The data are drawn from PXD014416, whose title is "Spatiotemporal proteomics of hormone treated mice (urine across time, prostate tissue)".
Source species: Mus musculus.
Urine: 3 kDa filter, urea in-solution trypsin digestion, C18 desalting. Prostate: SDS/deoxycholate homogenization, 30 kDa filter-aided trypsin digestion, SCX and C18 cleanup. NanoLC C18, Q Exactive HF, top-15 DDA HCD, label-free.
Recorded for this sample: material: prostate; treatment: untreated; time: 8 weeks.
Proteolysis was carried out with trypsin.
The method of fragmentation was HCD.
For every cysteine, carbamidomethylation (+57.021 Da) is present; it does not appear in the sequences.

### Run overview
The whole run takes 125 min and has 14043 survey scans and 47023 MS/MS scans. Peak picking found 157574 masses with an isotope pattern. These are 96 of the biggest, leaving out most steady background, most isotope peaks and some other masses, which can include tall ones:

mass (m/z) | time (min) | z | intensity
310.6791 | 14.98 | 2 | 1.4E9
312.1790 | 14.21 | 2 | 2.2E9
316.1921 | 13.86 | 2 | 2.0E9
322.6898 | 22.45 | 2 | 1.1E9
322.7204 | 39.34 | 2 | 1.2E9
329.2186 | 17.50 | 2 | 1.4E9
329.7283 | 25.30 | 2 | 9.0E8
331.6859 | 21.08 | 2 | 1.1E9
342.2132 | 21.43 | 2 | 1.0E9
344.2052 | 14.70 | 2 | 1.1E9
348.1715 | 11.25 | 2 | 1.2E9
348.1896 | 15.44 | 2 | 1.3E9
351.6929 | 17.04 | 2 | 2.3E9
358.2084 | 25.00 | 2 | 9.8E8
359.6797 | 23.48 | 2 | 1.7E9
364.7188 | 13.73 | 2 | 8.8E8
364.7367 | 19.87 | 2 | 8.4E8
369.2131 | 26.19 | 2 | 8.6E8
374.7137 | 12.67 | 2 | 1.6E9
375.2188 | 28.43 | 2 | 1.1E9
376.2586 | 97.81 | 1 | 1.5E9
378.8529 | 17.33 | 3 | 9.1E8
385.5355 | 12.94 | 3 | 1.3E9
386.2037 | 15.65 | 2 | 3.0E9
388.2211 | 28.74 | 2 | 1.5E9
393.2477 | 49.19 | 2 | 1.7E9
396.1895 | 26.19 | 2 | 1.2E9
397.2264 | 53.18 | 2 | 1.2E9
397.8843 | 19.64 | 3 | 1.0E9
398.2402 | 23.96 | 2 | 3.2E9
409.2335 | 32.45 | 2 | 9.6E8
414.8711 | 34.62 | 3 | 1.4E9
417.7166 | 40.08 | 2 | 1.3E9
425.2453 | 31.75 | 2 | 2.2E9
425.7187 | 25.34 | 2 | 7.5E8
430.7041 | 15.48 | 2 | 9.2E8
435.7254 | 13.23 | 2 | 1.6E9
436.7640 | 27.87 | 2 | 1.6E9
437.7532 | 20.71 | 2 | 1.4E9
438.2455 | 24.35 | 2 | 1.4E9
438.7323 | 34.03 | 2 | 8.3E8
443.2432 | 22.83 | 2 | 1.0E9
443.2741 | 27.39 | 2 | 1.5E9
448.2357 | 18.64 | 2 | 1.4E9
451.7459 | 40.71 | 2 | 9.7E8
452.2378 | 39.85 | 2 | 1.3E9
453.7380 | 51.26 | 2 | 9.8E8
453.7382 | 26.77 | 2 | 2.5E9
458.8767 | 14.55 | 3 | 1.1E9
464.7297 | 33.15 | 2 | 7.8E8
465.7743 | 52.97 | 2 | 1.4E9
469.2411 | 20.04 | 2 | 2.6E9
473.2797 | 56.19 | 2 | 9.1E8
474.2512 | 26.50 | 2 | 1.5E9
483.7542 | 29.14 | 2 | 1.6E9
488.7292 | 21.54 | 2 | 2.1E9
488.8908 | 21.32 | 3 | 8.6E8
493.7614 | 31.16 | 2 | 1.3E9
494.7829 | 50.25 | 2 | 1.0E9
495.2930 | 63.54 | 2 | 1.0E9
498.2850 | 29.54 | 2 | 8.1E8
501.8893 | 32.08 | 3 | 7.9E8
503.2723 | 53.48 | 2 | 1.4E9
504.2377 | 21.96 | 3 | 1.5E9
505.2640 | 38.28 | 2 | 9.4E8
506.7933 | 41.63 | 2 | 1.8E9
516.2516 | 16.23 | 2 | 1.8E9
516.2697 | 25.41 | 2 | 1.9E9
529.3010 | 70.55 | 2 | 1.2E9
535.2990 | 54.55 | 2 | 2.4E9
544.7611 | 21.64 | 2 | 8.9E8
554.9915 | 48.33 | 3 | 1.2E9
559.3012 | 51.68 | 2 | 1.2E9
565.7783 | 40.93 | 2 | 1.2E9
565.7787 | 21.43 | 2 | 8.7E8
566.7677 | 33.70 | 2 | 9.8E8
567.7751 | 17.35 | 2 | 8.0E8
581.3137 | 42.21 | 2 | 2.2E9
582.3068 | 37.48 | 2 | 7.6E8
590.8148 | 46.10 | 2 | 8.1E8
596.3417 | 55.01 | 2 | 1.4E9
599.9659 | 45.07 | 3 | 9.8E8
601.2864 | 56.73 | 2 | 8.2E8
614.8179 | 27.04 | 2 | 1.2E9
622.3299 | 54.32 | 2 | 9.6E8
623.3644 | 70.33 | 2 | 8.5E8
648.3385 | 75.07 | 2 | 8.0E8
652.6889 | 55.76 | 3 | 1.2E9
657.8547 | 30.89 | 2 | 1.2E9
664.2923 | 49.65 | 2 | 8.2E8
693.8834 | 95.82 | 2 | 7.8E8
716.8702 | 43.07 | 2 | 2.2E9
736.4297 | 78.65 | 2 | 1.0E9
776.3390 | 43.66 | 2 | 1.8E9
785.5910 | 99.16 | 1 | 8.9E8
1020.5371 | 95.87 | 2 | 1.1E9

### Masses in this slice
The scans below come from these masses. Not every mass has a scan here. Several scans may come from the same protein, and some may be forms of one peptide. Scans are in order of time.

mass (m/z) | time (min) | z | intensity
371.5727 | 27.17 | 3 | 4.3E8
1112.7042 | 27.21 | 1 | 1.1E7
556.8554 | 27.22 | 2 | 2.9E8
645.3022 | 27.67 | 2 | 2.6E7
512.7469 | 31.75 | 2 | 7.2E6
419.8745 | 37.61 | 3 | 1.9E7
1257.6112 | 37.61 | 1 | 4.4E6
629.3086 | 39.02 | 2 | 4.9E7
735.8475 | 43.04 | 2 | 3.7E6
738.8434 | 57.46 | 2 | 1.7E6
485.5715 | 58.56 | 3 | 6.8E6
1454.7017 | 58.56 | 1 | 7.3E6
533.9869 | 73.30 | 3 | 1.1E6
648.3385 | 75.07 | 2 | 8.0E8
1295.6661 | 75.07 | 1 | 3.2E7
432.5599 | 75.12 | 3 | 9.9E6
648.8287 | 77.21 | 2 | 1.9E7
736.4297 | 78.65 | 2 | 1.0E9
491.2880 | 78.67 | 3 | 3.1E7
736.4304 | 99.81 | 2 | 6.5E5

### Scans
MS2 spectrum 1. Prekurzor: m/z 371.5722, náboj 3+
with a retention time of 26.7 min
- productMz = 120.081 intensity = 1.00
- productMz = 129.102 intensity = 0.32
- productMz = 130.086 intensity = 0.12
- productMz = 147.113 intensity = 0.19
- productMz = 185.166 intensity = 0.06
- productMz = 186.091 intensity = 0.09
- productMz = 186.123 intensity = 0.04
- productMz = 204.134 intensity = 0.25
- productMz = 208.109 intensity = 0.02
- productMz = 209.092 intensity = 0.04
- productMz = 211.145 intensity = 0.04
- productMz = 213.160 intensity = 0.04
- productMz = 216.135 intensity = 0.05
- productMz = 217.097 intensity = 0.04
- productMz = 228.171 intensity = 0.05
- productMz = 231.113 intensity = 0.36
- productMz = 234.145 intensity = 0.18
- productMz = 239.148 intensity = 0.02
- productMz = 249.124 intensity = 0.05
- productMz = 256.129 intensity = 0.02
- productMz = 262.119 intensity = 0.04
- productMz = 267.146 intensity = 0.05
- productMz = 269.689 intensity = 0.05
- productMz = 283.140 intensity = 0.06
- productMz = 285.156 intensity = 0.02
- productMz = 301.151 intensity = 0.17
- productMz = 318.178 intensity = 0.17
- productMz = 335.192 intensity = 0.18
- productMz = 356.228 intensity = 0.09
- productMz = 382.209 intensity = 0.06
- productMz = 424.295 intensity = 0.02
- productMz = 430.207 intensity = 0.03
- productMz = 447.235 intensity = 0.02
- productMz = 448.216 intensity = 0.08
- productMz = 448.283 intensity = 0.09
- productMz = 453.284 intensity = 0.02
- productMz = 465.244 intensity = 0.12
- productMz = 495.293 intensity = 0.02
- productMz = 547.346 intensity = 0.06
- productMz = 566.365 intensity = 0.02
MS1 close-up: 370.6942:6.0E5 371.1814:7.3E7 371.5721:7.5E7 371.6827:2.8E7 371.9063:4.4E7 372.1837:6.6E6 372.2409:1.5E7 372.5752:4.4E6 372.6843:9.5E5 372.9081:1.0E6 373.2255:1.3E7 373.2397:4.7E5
Peak assignments:
147.11 → y1+
234.15 → y2+
335.19 → y3+
448.28 → y4+
547.35 → y5+
228.17 → b2+
356.23 → b3+
453.28 → b4+
566.37 → b5+
129.10 → y1-H2O+
130.09 → y1-NH3+
216.14 → y2-H2O+
211.15 → b2-NH3+
Peptide call: VKQPLVITSK (confident)

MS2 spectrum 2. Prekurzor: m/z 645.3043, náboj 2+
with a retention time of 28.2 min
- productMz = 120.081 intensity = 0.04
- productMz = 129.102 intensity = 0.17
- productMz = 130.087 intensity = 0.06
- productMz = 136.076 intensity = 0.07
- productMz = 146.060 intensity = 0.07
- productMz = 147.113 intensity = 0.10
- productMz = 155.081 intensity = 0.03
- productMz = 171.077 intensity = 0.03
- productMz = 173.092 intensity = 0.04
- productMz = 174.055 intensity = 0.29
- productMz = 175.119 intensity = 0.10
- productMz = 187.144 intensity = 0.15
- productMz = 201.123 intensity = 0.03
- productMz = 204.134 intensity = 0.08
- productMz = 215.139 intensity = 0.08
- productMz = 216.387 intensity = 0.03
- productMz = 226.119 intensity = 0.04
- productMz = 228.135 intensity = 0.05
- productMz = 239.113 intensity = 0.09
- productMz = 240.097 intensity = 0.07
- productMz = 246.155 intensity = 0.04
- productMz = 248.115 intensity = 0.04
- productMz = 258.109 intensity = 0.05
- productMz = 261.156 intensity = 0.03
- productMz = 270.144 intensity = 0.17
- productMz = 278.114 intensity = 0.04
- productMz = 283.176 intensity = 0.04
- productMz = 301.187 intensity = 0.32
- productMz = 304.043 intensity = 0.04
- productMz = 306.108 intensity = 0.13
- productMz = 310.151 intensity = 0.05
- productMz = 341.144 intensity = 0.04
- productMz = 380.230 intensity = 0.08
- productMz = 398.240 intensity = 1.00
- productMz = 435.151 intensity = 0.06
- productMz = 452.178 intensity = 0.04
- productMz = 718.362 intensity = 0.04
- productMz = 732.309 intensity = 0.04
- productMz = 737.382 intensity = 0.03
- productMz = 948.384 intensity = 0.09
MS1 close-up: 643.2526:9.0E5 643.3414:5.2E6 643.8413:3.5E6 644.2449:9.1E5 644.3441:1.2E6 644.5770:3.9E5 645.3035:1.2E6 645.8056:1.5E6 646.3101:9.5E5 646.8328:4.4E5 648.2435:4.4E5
Peak assignments:
147.11 → y1+
204.13 → y2+
301.19 → y3+
398.24 → y4+
306.11 → b2+
435.15 → b3+
129.10 → y1-H2O+
130.09 → y1-NH3+
283.18 → y3-H2O+
380.23 → y4-H2O+
278.11 → a2+
155.08 → internal PG
201.12 → internal TV
240.10 → internal EQ-H2O
258.11 → internal EQ
Peptide call: SW(+31.99)EQETVPPGK (fairly confident)

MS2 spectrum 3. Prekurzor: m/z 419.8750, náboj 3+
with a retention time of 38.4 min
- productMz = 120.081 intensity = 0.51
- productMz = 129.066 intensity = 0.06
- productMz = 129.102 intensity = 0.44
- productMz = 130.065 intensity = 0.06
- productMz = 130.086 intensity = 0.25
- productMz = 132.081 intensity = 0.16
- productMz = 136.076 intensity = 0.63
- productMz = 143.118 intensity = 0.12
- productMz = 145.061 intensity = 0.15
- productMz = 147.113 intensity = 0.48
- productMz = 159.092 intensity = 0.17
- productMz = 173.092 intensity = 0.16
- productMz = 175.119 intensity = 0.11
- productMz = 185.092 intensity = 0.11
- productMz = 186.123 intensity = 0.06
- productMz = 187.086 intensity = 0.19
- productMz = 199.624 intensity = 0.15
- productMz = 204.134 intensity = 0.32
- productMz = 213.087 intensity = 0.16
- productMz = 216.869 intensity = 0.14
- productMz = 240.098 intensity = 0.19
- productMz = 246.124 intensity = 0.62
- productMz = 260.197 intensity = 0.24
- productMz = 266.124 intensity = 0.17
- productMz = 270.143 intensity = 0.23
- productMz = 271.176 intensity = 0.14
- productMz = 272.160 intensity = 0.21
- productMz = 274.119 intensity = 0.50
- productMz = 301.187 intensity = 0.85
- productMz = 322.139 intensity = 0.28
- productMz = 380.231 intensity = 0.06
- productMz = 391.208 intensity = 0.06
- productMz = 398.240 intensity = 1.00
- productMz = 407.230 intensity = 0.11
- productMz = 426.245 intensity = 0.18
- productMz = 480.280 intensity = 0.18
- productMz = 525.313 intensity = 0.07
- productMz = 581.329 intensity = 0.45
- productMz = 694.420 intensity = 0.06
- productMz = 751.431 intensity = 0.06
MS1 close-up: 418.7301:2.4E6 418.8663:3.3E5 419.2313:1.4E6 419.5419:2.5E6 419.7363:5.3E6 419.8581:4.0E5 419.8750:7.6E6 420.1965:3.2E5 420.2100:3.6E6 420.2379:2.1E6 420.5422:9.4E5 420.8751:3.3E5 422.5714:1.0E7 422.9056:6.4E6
Relative to scan 2, this peptide measures about 31.99 Da lighter. Recurring here: that scan's y1+, y2+, y3+ and y4+. Shifted by that mass: that scan's b2+ to 274.12.
Peak assignments:
147.11 → y1+
204.13 → y2+
301.19 → y3+
398.24 → y4+
199.62 → y4++
274.12 → b2+
129.10 → y1-H2O+
130.09 → y1-NH3+
186.12 → y2-H2O+
380.23 → y4-H2O+
480.28 → y5-NH3+
581.33 → y6-NH3+
246.12 → a2+
159.09 → Imm-W
Peptide call: SWEQETVPPGK (confident)

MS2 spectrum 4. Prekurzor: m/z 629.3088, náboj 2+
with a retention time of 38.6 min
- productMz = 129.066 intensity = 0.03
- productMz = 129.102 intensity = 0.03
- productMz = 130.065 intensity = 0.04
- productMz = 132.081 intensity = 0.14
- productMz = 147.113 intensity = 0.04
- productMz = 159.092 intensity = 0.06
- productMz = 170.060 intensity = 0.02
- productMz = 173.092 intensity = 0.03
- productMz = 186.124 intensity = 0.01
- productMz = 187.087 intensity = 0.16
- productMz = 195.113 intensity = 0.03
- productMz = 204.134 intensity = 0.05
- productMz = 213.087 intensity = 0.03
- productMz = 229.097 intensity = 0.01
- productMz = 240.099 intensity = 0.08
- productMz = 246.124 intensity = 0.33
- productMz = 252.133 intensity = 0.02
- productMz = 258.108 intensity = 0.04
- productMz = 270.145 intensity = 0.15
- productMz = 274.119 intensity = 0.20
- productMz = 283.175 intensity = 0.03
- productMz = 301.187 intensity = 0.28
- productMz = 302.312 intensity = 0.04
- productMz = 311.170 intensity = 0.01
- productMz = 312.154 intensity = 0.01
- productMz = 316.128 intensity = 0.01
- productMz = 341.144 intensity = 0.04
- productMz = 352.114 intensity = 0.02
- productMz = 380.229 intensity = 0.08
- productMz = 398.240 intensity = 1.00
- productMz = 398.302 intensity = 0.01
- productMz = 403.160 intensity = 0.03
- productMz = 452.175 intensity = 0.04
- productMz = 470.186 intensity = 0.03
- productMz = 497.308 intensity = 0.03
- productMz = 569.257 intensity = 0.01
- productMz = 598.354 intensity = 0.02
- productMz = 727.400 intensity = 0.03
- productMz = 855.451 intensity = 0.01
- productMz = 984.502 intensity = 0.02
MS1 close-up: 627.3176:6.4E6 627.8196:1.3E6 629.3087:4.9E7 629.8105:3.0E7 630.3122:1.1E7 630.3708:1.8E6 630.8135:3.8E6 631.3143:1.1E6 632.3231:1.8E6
Same neutral mass as scan 3, in a different charge state and at about the same time. Recurring here: that scan's b2+, y1+, y2+, y3+ and y4+.
Peak assignments:
147.11 → y1+
204.13 → y2+
301.19 → y3+
398.24 → y4+
497.31 → y5+
598.35 → y6+
727.40 → y7+
855.45 → y8+
984.50 → y9+
274.12 → b2+
403.16 → b3+
129.10 → y1-H2O+
186.12 → y2-H2O+
283.18 → y3-H2O+
380.23 → y4-H2O+
246.12 → a2+
195.11 → internal PP
240.10 → internal EQ-H2O
252.13 → internal PPG
258.11 → internal EQ
316.13 → internal WE
159.09 → Imm-W
Peptide call: SWEQETVPPGK (confident)

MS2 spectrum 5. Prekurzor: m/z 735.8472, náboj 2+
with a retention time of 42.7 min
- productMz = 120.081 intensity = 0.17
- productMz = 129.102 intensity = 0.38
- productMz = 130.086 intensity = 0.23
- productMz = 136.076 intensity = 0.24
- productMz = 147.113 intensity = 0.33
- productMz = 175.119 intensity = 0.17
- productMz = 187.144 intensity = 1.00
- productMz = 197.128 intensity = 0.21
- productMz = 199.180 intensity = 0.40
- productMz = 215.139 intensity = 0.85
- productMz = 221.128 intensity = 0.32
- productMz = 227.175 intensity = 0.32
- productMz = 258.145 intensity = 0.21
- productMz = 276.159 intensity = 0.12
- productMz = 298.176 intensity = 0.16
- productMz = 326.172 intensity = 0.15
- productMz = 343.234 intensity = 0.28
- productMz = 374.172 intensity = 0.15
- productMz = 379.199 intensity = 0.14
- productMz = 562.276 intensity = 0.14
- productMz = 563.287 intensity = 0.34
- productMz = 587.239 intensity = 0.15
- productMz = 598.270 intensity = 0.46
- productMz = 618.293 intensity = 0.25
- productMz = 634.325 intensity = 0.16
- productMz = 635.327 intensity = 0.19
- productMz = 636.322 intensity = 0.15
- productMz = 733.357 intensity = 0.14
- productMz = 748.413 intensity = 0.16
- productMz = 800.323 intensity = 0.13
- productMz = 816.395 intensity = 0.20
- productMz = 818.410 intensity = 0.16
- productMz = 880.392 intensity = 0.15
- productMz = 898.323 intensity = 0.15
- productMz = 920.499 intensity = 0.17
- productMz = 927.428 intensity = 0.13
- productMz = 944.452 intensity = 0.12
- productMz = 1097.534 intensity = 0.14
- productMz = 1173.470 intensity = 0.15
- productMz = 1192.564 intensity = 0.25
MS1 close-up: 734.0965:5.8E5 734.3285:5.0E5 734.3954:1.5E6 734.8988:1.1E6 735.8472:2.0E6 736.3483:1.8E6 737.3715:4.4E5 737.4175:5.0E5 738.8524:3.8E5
Peak assignments:
147.11 → y1+
343.23 → y3+
733.36 → y6+
880.39 → y7+
215.14 → b2+
129.10 → y1-H2O+
130.09 → y1-NH3+
816.40 → y7-CH4SO+
944.45 → y8-CH4SO+
1192.56 → y10-CH4SO+
197.13 → b2-H2O+
298.18 → b3-H2O+
187.14 → a2+
120.08 → Imm-F
Peptide call: TITFQM(+15.99)ECTPVK (fairly confident)

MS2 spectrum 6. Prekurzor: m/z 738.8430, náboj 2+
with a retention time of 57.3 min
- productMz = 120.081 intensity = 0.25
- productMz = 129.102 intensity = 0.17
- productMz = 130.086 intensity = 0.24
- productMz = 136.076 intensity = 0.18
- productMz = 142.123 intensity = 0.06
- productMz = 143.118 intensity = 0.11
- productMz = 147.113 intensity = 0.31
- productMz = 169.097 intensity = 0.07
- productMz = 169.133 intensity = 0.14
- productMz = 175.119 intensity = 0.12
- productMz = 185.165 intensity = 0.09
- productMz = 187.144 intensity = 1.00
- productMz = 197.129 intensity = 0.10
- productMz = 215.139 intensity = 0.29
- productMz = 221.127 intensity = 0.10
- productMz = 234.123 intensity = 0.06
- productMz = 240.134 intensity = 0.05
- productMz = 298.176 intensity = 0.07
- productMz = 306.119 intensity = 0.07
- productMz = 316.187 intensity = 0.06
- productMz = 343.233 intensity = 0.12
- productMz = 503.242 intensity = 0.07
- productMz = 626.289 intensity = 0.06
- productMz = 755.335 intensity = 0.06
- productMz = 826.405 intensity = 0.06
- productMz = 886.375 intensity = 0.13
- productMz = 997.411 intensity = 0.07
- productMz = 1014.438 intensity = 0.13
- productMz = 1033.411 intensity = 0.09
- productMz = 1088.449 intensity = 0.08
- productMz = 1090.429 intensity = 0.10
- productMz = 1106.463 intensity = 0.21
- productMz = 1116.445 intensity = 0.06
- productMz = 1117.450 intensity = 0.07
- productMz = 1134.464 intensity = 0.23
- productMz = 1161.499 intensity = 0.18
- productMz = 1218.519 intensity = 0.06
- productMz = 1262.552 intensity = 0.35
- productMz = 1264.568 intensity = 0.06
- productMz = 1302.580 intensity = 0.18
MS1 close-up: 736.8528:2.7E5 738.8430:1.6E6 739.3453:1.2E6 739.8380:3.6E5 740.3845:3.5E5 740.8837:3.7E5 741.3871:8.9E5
Relative to scan 5, this peptide measures about 5.99 Da heavier. Recurring here: scan 5's b2+, y1+ and y3+. Shifted by that mass: that scan's y7+ to 886.38.
Peak assignments:
147.11 → y1+
343.23 → y3+
755.34 → y6+
886.38 → y7+
1014.44 → y8+
1161.50 → y9+
1262.55 → y10+
215.14 → b2+
316.19 → b3+
1033.41 → b8+
1134.46 → b9+
129.10 → y1-H2O+
130.09 → y1-NH3+
997.41 → y8-NH3+
197.13 → b2-H2O+
298.18 → b3-H2O+
1116.45 → b9-H2O+
187.14 → a2+
1106.46 → a9+
120.08 → Imm-F
1117.45 → b9-H2O+ M+1
Peptide call: TITFQMECTPVK and a sodium ion in place of a proton (+21.982 Da), position not fixed by the fragments (fairly confident)

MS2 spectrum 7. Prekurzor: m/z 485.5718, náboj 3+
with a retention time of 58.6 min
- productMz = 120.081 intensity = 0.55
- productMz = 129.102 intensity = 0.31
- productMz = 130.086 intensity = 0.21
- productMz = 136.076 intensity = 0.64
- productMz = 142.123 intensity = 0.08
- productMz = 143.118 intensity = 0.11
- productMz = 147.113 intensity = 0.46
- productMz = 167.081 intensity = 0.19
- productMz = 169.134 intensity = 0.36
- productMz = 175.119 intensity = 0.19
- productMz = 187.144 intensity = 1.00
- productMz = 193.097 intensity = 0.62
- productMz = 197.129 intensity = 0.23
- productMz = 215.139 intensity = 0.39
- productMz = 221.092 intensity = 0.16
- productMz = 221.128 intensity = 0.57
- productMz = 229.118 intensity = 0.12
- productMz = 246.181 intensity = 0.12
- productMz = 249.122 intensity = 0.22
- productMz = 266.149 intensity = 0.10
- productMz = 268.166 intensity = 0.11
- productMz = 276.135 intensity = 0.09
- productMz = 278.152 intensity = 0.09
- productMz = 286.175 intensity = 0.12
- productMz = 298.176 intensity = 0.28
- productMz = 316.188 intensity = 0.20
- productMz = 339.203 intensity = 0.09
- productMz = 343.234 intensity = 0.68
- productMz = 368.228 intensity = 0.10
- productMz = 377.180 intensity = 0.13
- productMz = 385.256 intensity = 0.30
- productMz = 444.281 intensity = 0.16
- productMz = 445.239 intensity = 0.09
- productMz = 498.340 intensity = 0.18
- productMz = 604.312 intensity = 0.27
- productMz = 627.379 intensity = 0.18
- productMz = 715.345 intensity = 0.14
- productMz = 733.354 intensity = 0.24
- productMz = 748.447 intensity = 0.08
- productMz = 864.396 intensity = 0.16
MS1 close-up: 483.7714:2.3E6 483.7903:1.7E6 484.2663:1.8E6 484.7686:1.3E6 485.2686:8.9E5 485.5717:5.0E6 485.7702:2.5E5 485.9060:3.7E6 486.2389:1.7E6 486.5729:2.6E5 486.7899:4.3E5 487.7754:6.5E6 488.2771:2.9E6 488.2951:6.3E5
Against scan 5, this peptide measures about 15.99 Da lighter. The peaks in common include scan 5's b2+, y1+, y3+ and y6+. Moved by the same mass: that scan's y7+ to 864.40.
Peak assignments:
147.11 → y1+
246.18 → y2+
343.23 → y3+
444.28 → y4+
604.31 → y5+
733.35 → y6+
864.40 → y7+
215.14 → b2+
316.19 → b3+
129.10 → y1-H2O+
130.09 → y1-NH3+
715.35 → y6-H2O+
197.13 → b2-H2O+
298.18 → b3-H2O+
187.14 → a2+
221.13 → internal TF-CO
249.12 → internal TF
276.14 → internal FQ
377.18 → internal TFQ
120.08 → Imm-F
Peptide call: TITFQMECTPVK (confident)

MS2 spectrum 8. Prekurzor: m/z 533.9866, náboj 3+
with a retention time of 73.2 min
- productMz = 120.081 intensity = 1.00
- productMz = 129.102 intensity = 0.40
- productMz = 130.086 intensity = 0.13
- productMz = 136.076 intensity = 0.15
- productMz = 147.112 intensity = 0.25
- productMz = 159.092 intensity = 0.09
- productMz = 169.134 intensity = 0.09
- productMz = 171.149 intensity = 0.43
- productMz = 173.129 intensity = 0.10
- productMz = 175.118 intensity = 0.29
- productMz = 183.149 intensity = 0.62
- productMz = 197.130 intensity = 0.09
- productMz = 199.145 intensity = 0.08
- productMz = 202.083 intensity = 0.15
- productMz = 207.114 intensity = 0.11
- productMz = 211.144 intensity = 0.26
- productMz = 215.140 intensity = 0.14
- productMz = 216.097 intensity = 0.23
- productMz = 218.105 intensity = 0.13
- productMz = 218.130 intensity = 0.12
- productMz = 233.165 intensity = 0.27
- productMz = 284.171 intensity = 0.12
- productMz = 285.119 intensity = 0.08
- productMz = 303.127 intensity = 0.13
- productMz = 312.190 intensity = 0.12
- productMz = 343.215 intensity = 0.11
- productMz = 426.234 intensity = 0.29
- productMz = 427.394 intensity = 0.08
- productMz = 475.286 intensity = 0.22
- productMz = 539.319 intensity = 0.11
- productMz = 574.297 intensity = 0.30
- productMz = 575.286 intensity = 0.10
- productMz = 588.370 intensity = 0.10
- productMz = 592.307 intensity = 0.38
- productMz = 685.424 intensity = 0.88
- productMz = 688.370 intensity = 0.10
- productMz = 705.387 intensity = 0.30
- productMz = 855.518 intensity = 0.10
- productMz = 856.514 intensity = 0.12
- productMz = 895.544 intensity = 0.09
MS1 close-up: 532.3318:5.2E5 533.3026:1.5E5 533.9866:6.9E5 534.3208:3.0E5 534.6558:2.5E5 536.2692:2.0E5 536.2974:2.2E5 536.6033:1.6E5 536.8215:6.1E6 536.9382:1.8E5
Peak assignments:
147.11 → y1+
475.29 → y4+
588.37 → y5+
685.42 → y6+
343.22 → y6++
592.31 → b5+
705.39 → b6+
129.10 → y1-H2O+
130.09 → y1-NH3+
574.30 → b5-H2O+
575.29 → b5-NH3+
688.37 → b6-NH3+
183.15 → internal LP-CO
211.14 → internal LP
215.14 → internal TL
216.10 → internal TN
312.19 → internal TLP
426.23 → internal NTLP
539.32 → internal PLTNI
120.08 → Imm-F
Peptide call: KFTNTLPIPLTNIK (fairly confident)

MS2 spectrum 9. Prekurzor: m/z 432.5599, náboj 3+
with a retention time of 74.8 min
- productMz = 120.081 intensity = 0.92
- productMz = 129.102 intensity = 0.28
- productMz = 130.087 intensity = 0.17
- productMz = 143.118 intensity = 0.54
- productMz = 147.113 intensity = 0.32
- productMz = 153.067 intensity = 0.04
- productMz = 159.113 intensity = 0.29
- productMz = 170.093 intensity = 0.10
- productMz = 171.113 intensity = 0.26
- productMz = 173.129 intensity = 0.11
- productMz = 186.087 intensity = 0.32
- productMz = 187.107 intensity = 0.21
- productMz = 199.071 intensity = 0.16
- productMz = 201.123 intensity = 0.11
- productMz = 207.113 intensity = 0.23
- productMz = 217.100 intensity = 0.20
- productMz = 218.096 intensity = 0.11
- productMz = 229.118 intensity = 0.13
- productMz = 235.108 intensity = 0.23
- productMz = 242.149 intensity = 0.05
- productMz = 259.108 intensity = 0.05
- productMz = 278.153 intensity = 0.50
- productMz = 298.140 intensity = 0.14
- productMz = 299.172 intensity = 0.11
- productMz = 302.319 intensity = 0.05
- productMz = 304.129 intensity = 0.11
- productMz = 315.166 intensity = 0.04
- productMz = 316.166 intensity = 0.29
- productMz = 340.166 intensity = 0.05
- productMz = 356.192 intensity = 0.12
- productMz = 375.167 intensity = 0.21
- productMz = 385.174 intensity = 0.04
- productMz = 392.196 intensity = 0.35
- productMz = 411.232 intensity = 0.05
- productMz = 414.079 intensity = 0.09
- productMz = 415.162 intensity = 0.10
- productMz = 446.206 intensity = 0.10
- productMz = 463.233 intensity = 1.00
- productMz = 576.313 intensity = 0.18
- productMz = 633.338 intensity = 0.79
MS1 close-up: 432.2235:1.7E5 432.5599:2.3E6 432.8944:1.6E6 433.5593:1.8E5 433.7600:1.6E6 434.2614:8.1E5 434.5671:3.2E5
Peak assignments:
147.11 → y1+
278.15 → y2+
392.20 → y3+
463.23 → y4+
576.31 → y5+
633.34 → y6+
235.11 → b2+
129.10 → y1-H2O+
130.09 → y1-NH3+
375.17 → y3-NH3+
446.21 → y4-NH3+
217.10 → b2-H2O+
316.17 → b3-H2O+
207.11 → a2+
143.12 → internal LG-CO
159.11 → internal SV-CO
171.11 → internal LG
173.13 → internal SL-CO
186.09 → internal AN
187.11 → internal SV
201.12 → internal SL
229.12 → internal VE
242.15 → internal GLA
299.17 → internal LAN
356.19 → internal GLAN
120.08 → Imm-F
Peptide call: FSVESLGLANMK (confident)

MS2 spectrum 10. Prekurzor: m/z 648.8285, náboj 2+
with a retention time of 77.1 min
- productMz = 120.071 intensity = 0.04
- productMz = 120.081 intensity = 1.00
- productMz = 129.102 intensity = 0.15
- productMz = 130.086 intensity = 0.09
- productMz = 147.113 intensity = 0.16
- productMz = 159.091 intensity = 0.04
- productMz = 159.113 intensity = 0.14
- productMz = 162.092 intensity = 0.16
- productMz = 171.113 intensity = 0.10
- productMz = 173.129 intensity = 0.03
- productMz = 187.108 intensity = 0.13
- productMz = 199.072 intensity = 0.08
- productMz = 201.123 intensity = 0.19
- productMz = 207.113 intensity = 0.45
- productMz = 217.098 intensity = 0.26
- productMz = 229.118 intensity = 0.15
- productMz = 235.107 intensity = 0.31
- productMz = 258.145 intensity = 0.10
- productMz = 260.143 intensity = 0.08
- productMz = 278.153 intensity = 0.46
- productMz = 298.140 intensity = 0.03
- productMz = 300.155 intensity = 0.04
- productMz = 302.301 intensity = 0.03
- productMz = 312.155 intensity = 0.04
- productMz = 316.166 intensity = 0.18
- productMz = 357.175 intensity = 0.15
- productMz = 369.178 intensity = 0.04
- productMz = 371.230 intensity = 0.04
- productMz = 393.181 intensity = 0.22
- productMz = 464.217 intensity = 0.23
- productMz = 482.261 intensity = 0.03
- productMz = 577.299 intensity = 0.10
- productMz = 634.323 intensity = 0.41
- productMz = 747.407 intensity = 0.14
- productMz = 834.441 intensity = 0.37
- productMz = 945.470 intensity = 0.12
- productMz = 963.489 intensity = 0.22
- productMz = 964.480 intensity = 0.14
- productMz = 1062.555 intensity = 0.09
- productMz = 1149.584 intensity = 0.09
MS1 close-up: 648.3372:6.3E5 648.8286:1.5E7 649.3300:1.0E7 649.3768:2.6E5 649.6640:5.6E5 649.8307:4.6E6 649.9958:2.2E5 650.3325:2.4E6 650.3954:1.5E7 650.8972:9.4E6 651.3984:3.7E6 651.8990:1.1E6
Relative to scan 9, this peptide measures about 0.98 Da heavier. Shared peaks include that scan's b2+, y1+ and y2+. Moved by the same mass: that scan's y3+ to 393.18, y4+ to 464.22, y5+ to 577.30, y6+ to 634.32.
Peak assignments:
147.11 → y1+
278.15 → y2+
393.18 → y3+
464.22 → y4+
577.30 → y5+
634.32 → y6+
747.41 → y7+
834.44 → y8+
963.49 → y9+
1062.56 → y10+
1149.58 → y11+
235.11 → b2+
129.10 → y1-H2O+
130.09 → y1-NH3+
260.14 → y2-H2O+
945.47 → y9-H2O+
217.10 → b2-H2O+
316.17 → b3-H2O+
207.11 → a2+
159.11 → internal SV-CO
171.11 → internal LG
173.13 → internal SL-CO
187.11 → internal SV
201.12 → internal SL
229.12 → internal VE
258.15 → internal SLG
300.16 → internal LAN(+0.98)
357.18 → internal GLAN(+0.98)
371.23 → internal SLGL
120.08 → Imm-F
Peptide call: FSVESLGLAN(+0.98)MK (confident)

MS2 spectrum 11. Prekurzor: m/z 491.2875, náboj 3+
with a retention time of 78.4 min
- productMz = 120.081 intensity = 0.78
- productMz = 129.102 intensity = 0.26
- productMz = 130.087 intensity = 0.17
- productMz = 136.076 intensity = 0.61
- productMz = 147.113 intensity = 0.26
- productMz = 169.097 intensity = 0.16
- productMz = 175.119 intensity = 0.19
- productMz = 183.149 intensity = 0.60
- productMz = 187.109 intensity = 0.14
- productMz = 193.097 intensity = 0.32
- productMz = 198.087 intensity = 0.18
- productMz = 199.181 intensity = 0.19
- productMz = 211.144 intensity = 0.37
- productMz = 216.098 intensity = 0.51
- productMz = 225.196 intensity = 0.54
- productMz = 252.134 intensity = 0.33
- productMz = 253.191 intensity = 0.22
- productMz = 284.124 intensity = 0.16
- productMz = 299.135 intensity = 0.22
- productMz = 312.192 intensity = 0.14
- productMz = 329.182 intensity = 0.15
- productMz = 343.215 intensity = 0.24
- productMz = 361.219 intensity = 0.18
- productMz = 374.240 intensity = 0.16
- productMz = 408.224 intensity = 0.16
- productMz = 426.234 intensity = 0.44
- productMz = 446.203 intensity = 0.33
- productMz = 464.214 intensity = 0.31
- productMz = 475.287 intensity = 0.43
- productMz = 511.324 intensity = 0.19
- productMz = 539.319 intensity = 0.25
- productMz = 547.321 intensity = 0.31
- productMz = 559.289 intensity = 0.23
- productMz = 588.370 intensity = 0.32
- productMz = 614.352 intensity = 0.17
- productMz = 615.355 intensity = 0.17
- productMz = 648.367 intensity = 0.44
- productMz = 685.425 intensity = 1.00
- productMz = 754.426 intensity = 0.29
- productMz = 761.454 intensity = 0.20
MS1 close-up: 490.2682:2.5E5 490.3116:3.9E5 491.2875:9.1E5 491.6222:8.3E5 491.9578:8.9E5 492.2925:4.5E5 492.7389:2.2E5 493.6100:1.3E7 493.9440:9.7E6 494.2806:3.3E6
Relative to scan 8, the neutral mass is about 128.10 Da lighter. Shared peaks include that scan's y1+, y4+, y5+, y6+ and y6++. Moved by the same mass: scan 8's b5+ to 464.21 (b4+ here).
Peak assignments:
147.11 → y1+
374.24 → y3+
475.29 → y4+
588.37 → y5+
685.43 → y6+
343.22 → y6++
464.21 → b4+
129.10 → y1-H2O+
130.09 → y1-NH3+
446.20 → b4-H2O+
559.29 → b5-H2O+
312.19 → internal TLP
329.18 → internal NTL
426.23 → internal NTLP
539.32 → internal PLTNI
120.08 → Imm-F
Peptide call: FTNTLPIPLTNIK (confident)

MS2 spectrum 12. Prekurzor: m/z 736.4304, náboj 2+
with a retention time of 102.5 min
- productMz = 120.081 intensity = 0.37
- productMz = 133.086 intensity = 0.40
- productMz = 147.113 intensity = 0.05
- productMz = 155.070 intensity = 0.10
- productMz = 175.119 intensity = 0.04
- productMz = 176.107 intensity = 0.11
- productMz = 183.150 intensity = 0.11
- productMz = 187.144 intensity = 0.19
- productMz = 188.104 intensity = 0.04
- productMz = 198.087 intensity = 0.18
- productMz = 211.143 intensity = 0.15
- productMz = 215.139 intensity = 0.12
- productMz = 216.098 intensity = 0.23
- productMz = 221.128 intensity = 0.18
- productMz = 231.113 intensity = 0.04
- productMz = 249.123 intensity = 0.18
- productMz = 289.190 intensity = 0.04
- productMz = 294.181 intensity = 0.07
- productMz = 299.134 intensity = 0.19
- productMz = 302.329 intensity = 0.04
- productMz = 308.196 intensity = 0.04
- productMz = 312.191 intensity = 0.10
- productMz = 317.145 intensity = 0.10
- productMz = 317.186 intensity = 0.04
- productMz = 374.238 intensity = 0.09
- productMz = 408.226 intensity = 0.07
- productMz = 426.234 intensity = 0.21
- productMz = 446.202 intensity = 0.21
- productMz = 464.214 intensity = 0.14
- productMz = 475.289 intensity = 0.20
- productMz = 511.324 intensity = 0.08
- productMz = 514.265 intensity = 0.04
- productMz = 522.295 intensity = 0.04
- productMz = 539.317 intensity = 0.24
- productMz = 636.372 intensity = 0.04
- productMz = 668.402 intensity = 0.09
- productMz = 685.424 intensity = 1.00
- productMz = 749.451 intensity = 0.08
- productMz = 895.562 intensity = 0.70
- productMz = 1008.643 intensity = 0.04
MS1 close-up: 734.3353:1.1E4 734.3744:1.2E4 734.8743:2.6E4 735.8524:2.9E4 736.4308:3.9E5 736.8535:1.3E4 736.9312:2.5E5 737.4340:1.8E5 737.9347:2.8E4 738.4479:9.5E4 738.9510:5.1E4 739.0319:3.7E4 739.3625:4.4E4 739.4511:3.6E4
Same neutral mass as scan 11, at another charge, but 24 min later. Shared peaks include scan 11's b4+, y1+, y3+, y4+ and y6+.
Peak assignments:
147.11 → y1+
374.24 → y3+
475.29 → y4+
685.42 → y6+
895.56 → y8+
1008.64 → y9+
249.12 → b2+
464.21 → b4+
668.40 → y6-NH3+
231.11 → b2-H2O+
446.20 → b4-H2O+
221.13 → a2+
183.15 → internal LP-CO
187.14 → internal TL-CO
188.10 → internal TN-CO
198.09 → internal TN-H2O
211.14 → internal LP
215.14 → internal TL
216.10 → internal TN
294.18 → internal TLP-H2O
299.13 → internal TNT-H2O
308.20 → internal PIP
312.19 → internal TLP
317.15 → internal TNT
426.23 → internal NTLP
539.32 → internal PLTNI
636.37 → internal PIPLTN
120.08 → Imm-F
Peptide call: FTNTLPIPLTNIK (confident)

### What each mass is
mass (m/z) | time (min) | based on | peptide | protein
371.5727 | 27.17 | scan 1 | VKQPLVITSK | Tgm4
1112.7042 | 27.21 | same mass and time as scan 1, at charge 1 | VKQPLVITSK | Tgm4
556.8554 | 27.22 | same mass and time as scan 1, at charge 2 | VKQPLVITSK | Tgm4
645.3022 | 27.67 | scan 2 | SW(+31.99)EQETVPPGK | Tgm4
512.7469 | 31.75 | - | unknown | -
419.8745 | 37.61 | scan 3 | SWEQETVPPGK | Tgm4
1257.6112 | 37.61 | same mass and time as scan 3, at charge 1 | SWEQETVPPGK | Tgm4
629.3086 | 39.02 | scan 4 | SWEQETVPPGK | Tgm4
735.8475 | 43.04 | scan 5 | TITFQM(+15.99)ECTPVK | Tgm4
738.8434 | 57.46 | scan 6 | TITFQMECTPVK + a sodium ion in place of a proton (+21.982 Da) (site open) | Tgm4
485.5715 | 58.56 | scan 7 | TITFQMECTPVK | Tgm4
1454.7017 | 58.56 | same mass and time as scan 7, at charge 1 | TITFQMECTPVK | Tgm4
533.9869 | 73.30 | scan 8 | KFTNTLPIPLTNIK | Tgm4
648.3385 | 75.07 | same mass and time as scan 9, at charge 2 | FSVESLGLANMK | Tgm4
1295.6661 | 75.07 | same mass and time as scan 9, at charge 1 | FSVESLGLANMK | Tgm4
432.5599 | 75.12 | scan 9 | FSVESLGLANMK | Tgm4
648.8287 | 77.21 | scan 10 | FSVESLGLAN(+0.98)MK | Tgm4
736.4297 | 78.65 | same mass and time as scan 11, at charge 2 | FTNTLPIPLTNIK | Tgm4
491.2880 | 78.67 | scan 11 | FTNTLPIPLTNIK | Tgm4
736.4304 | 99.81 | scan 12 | FTNTLPIPLTNIK | Tgm4

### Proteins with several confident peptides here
- Scans 1, 2, 3, 4, 5, 6, 7, 8, 9, 10, 11 and 12: 6 peptides of Protein-glutamine gamma-glutamyltransferase 4 (Tgm4, Q8BZH1). These scans cover residues 585-642 of its 670 residues.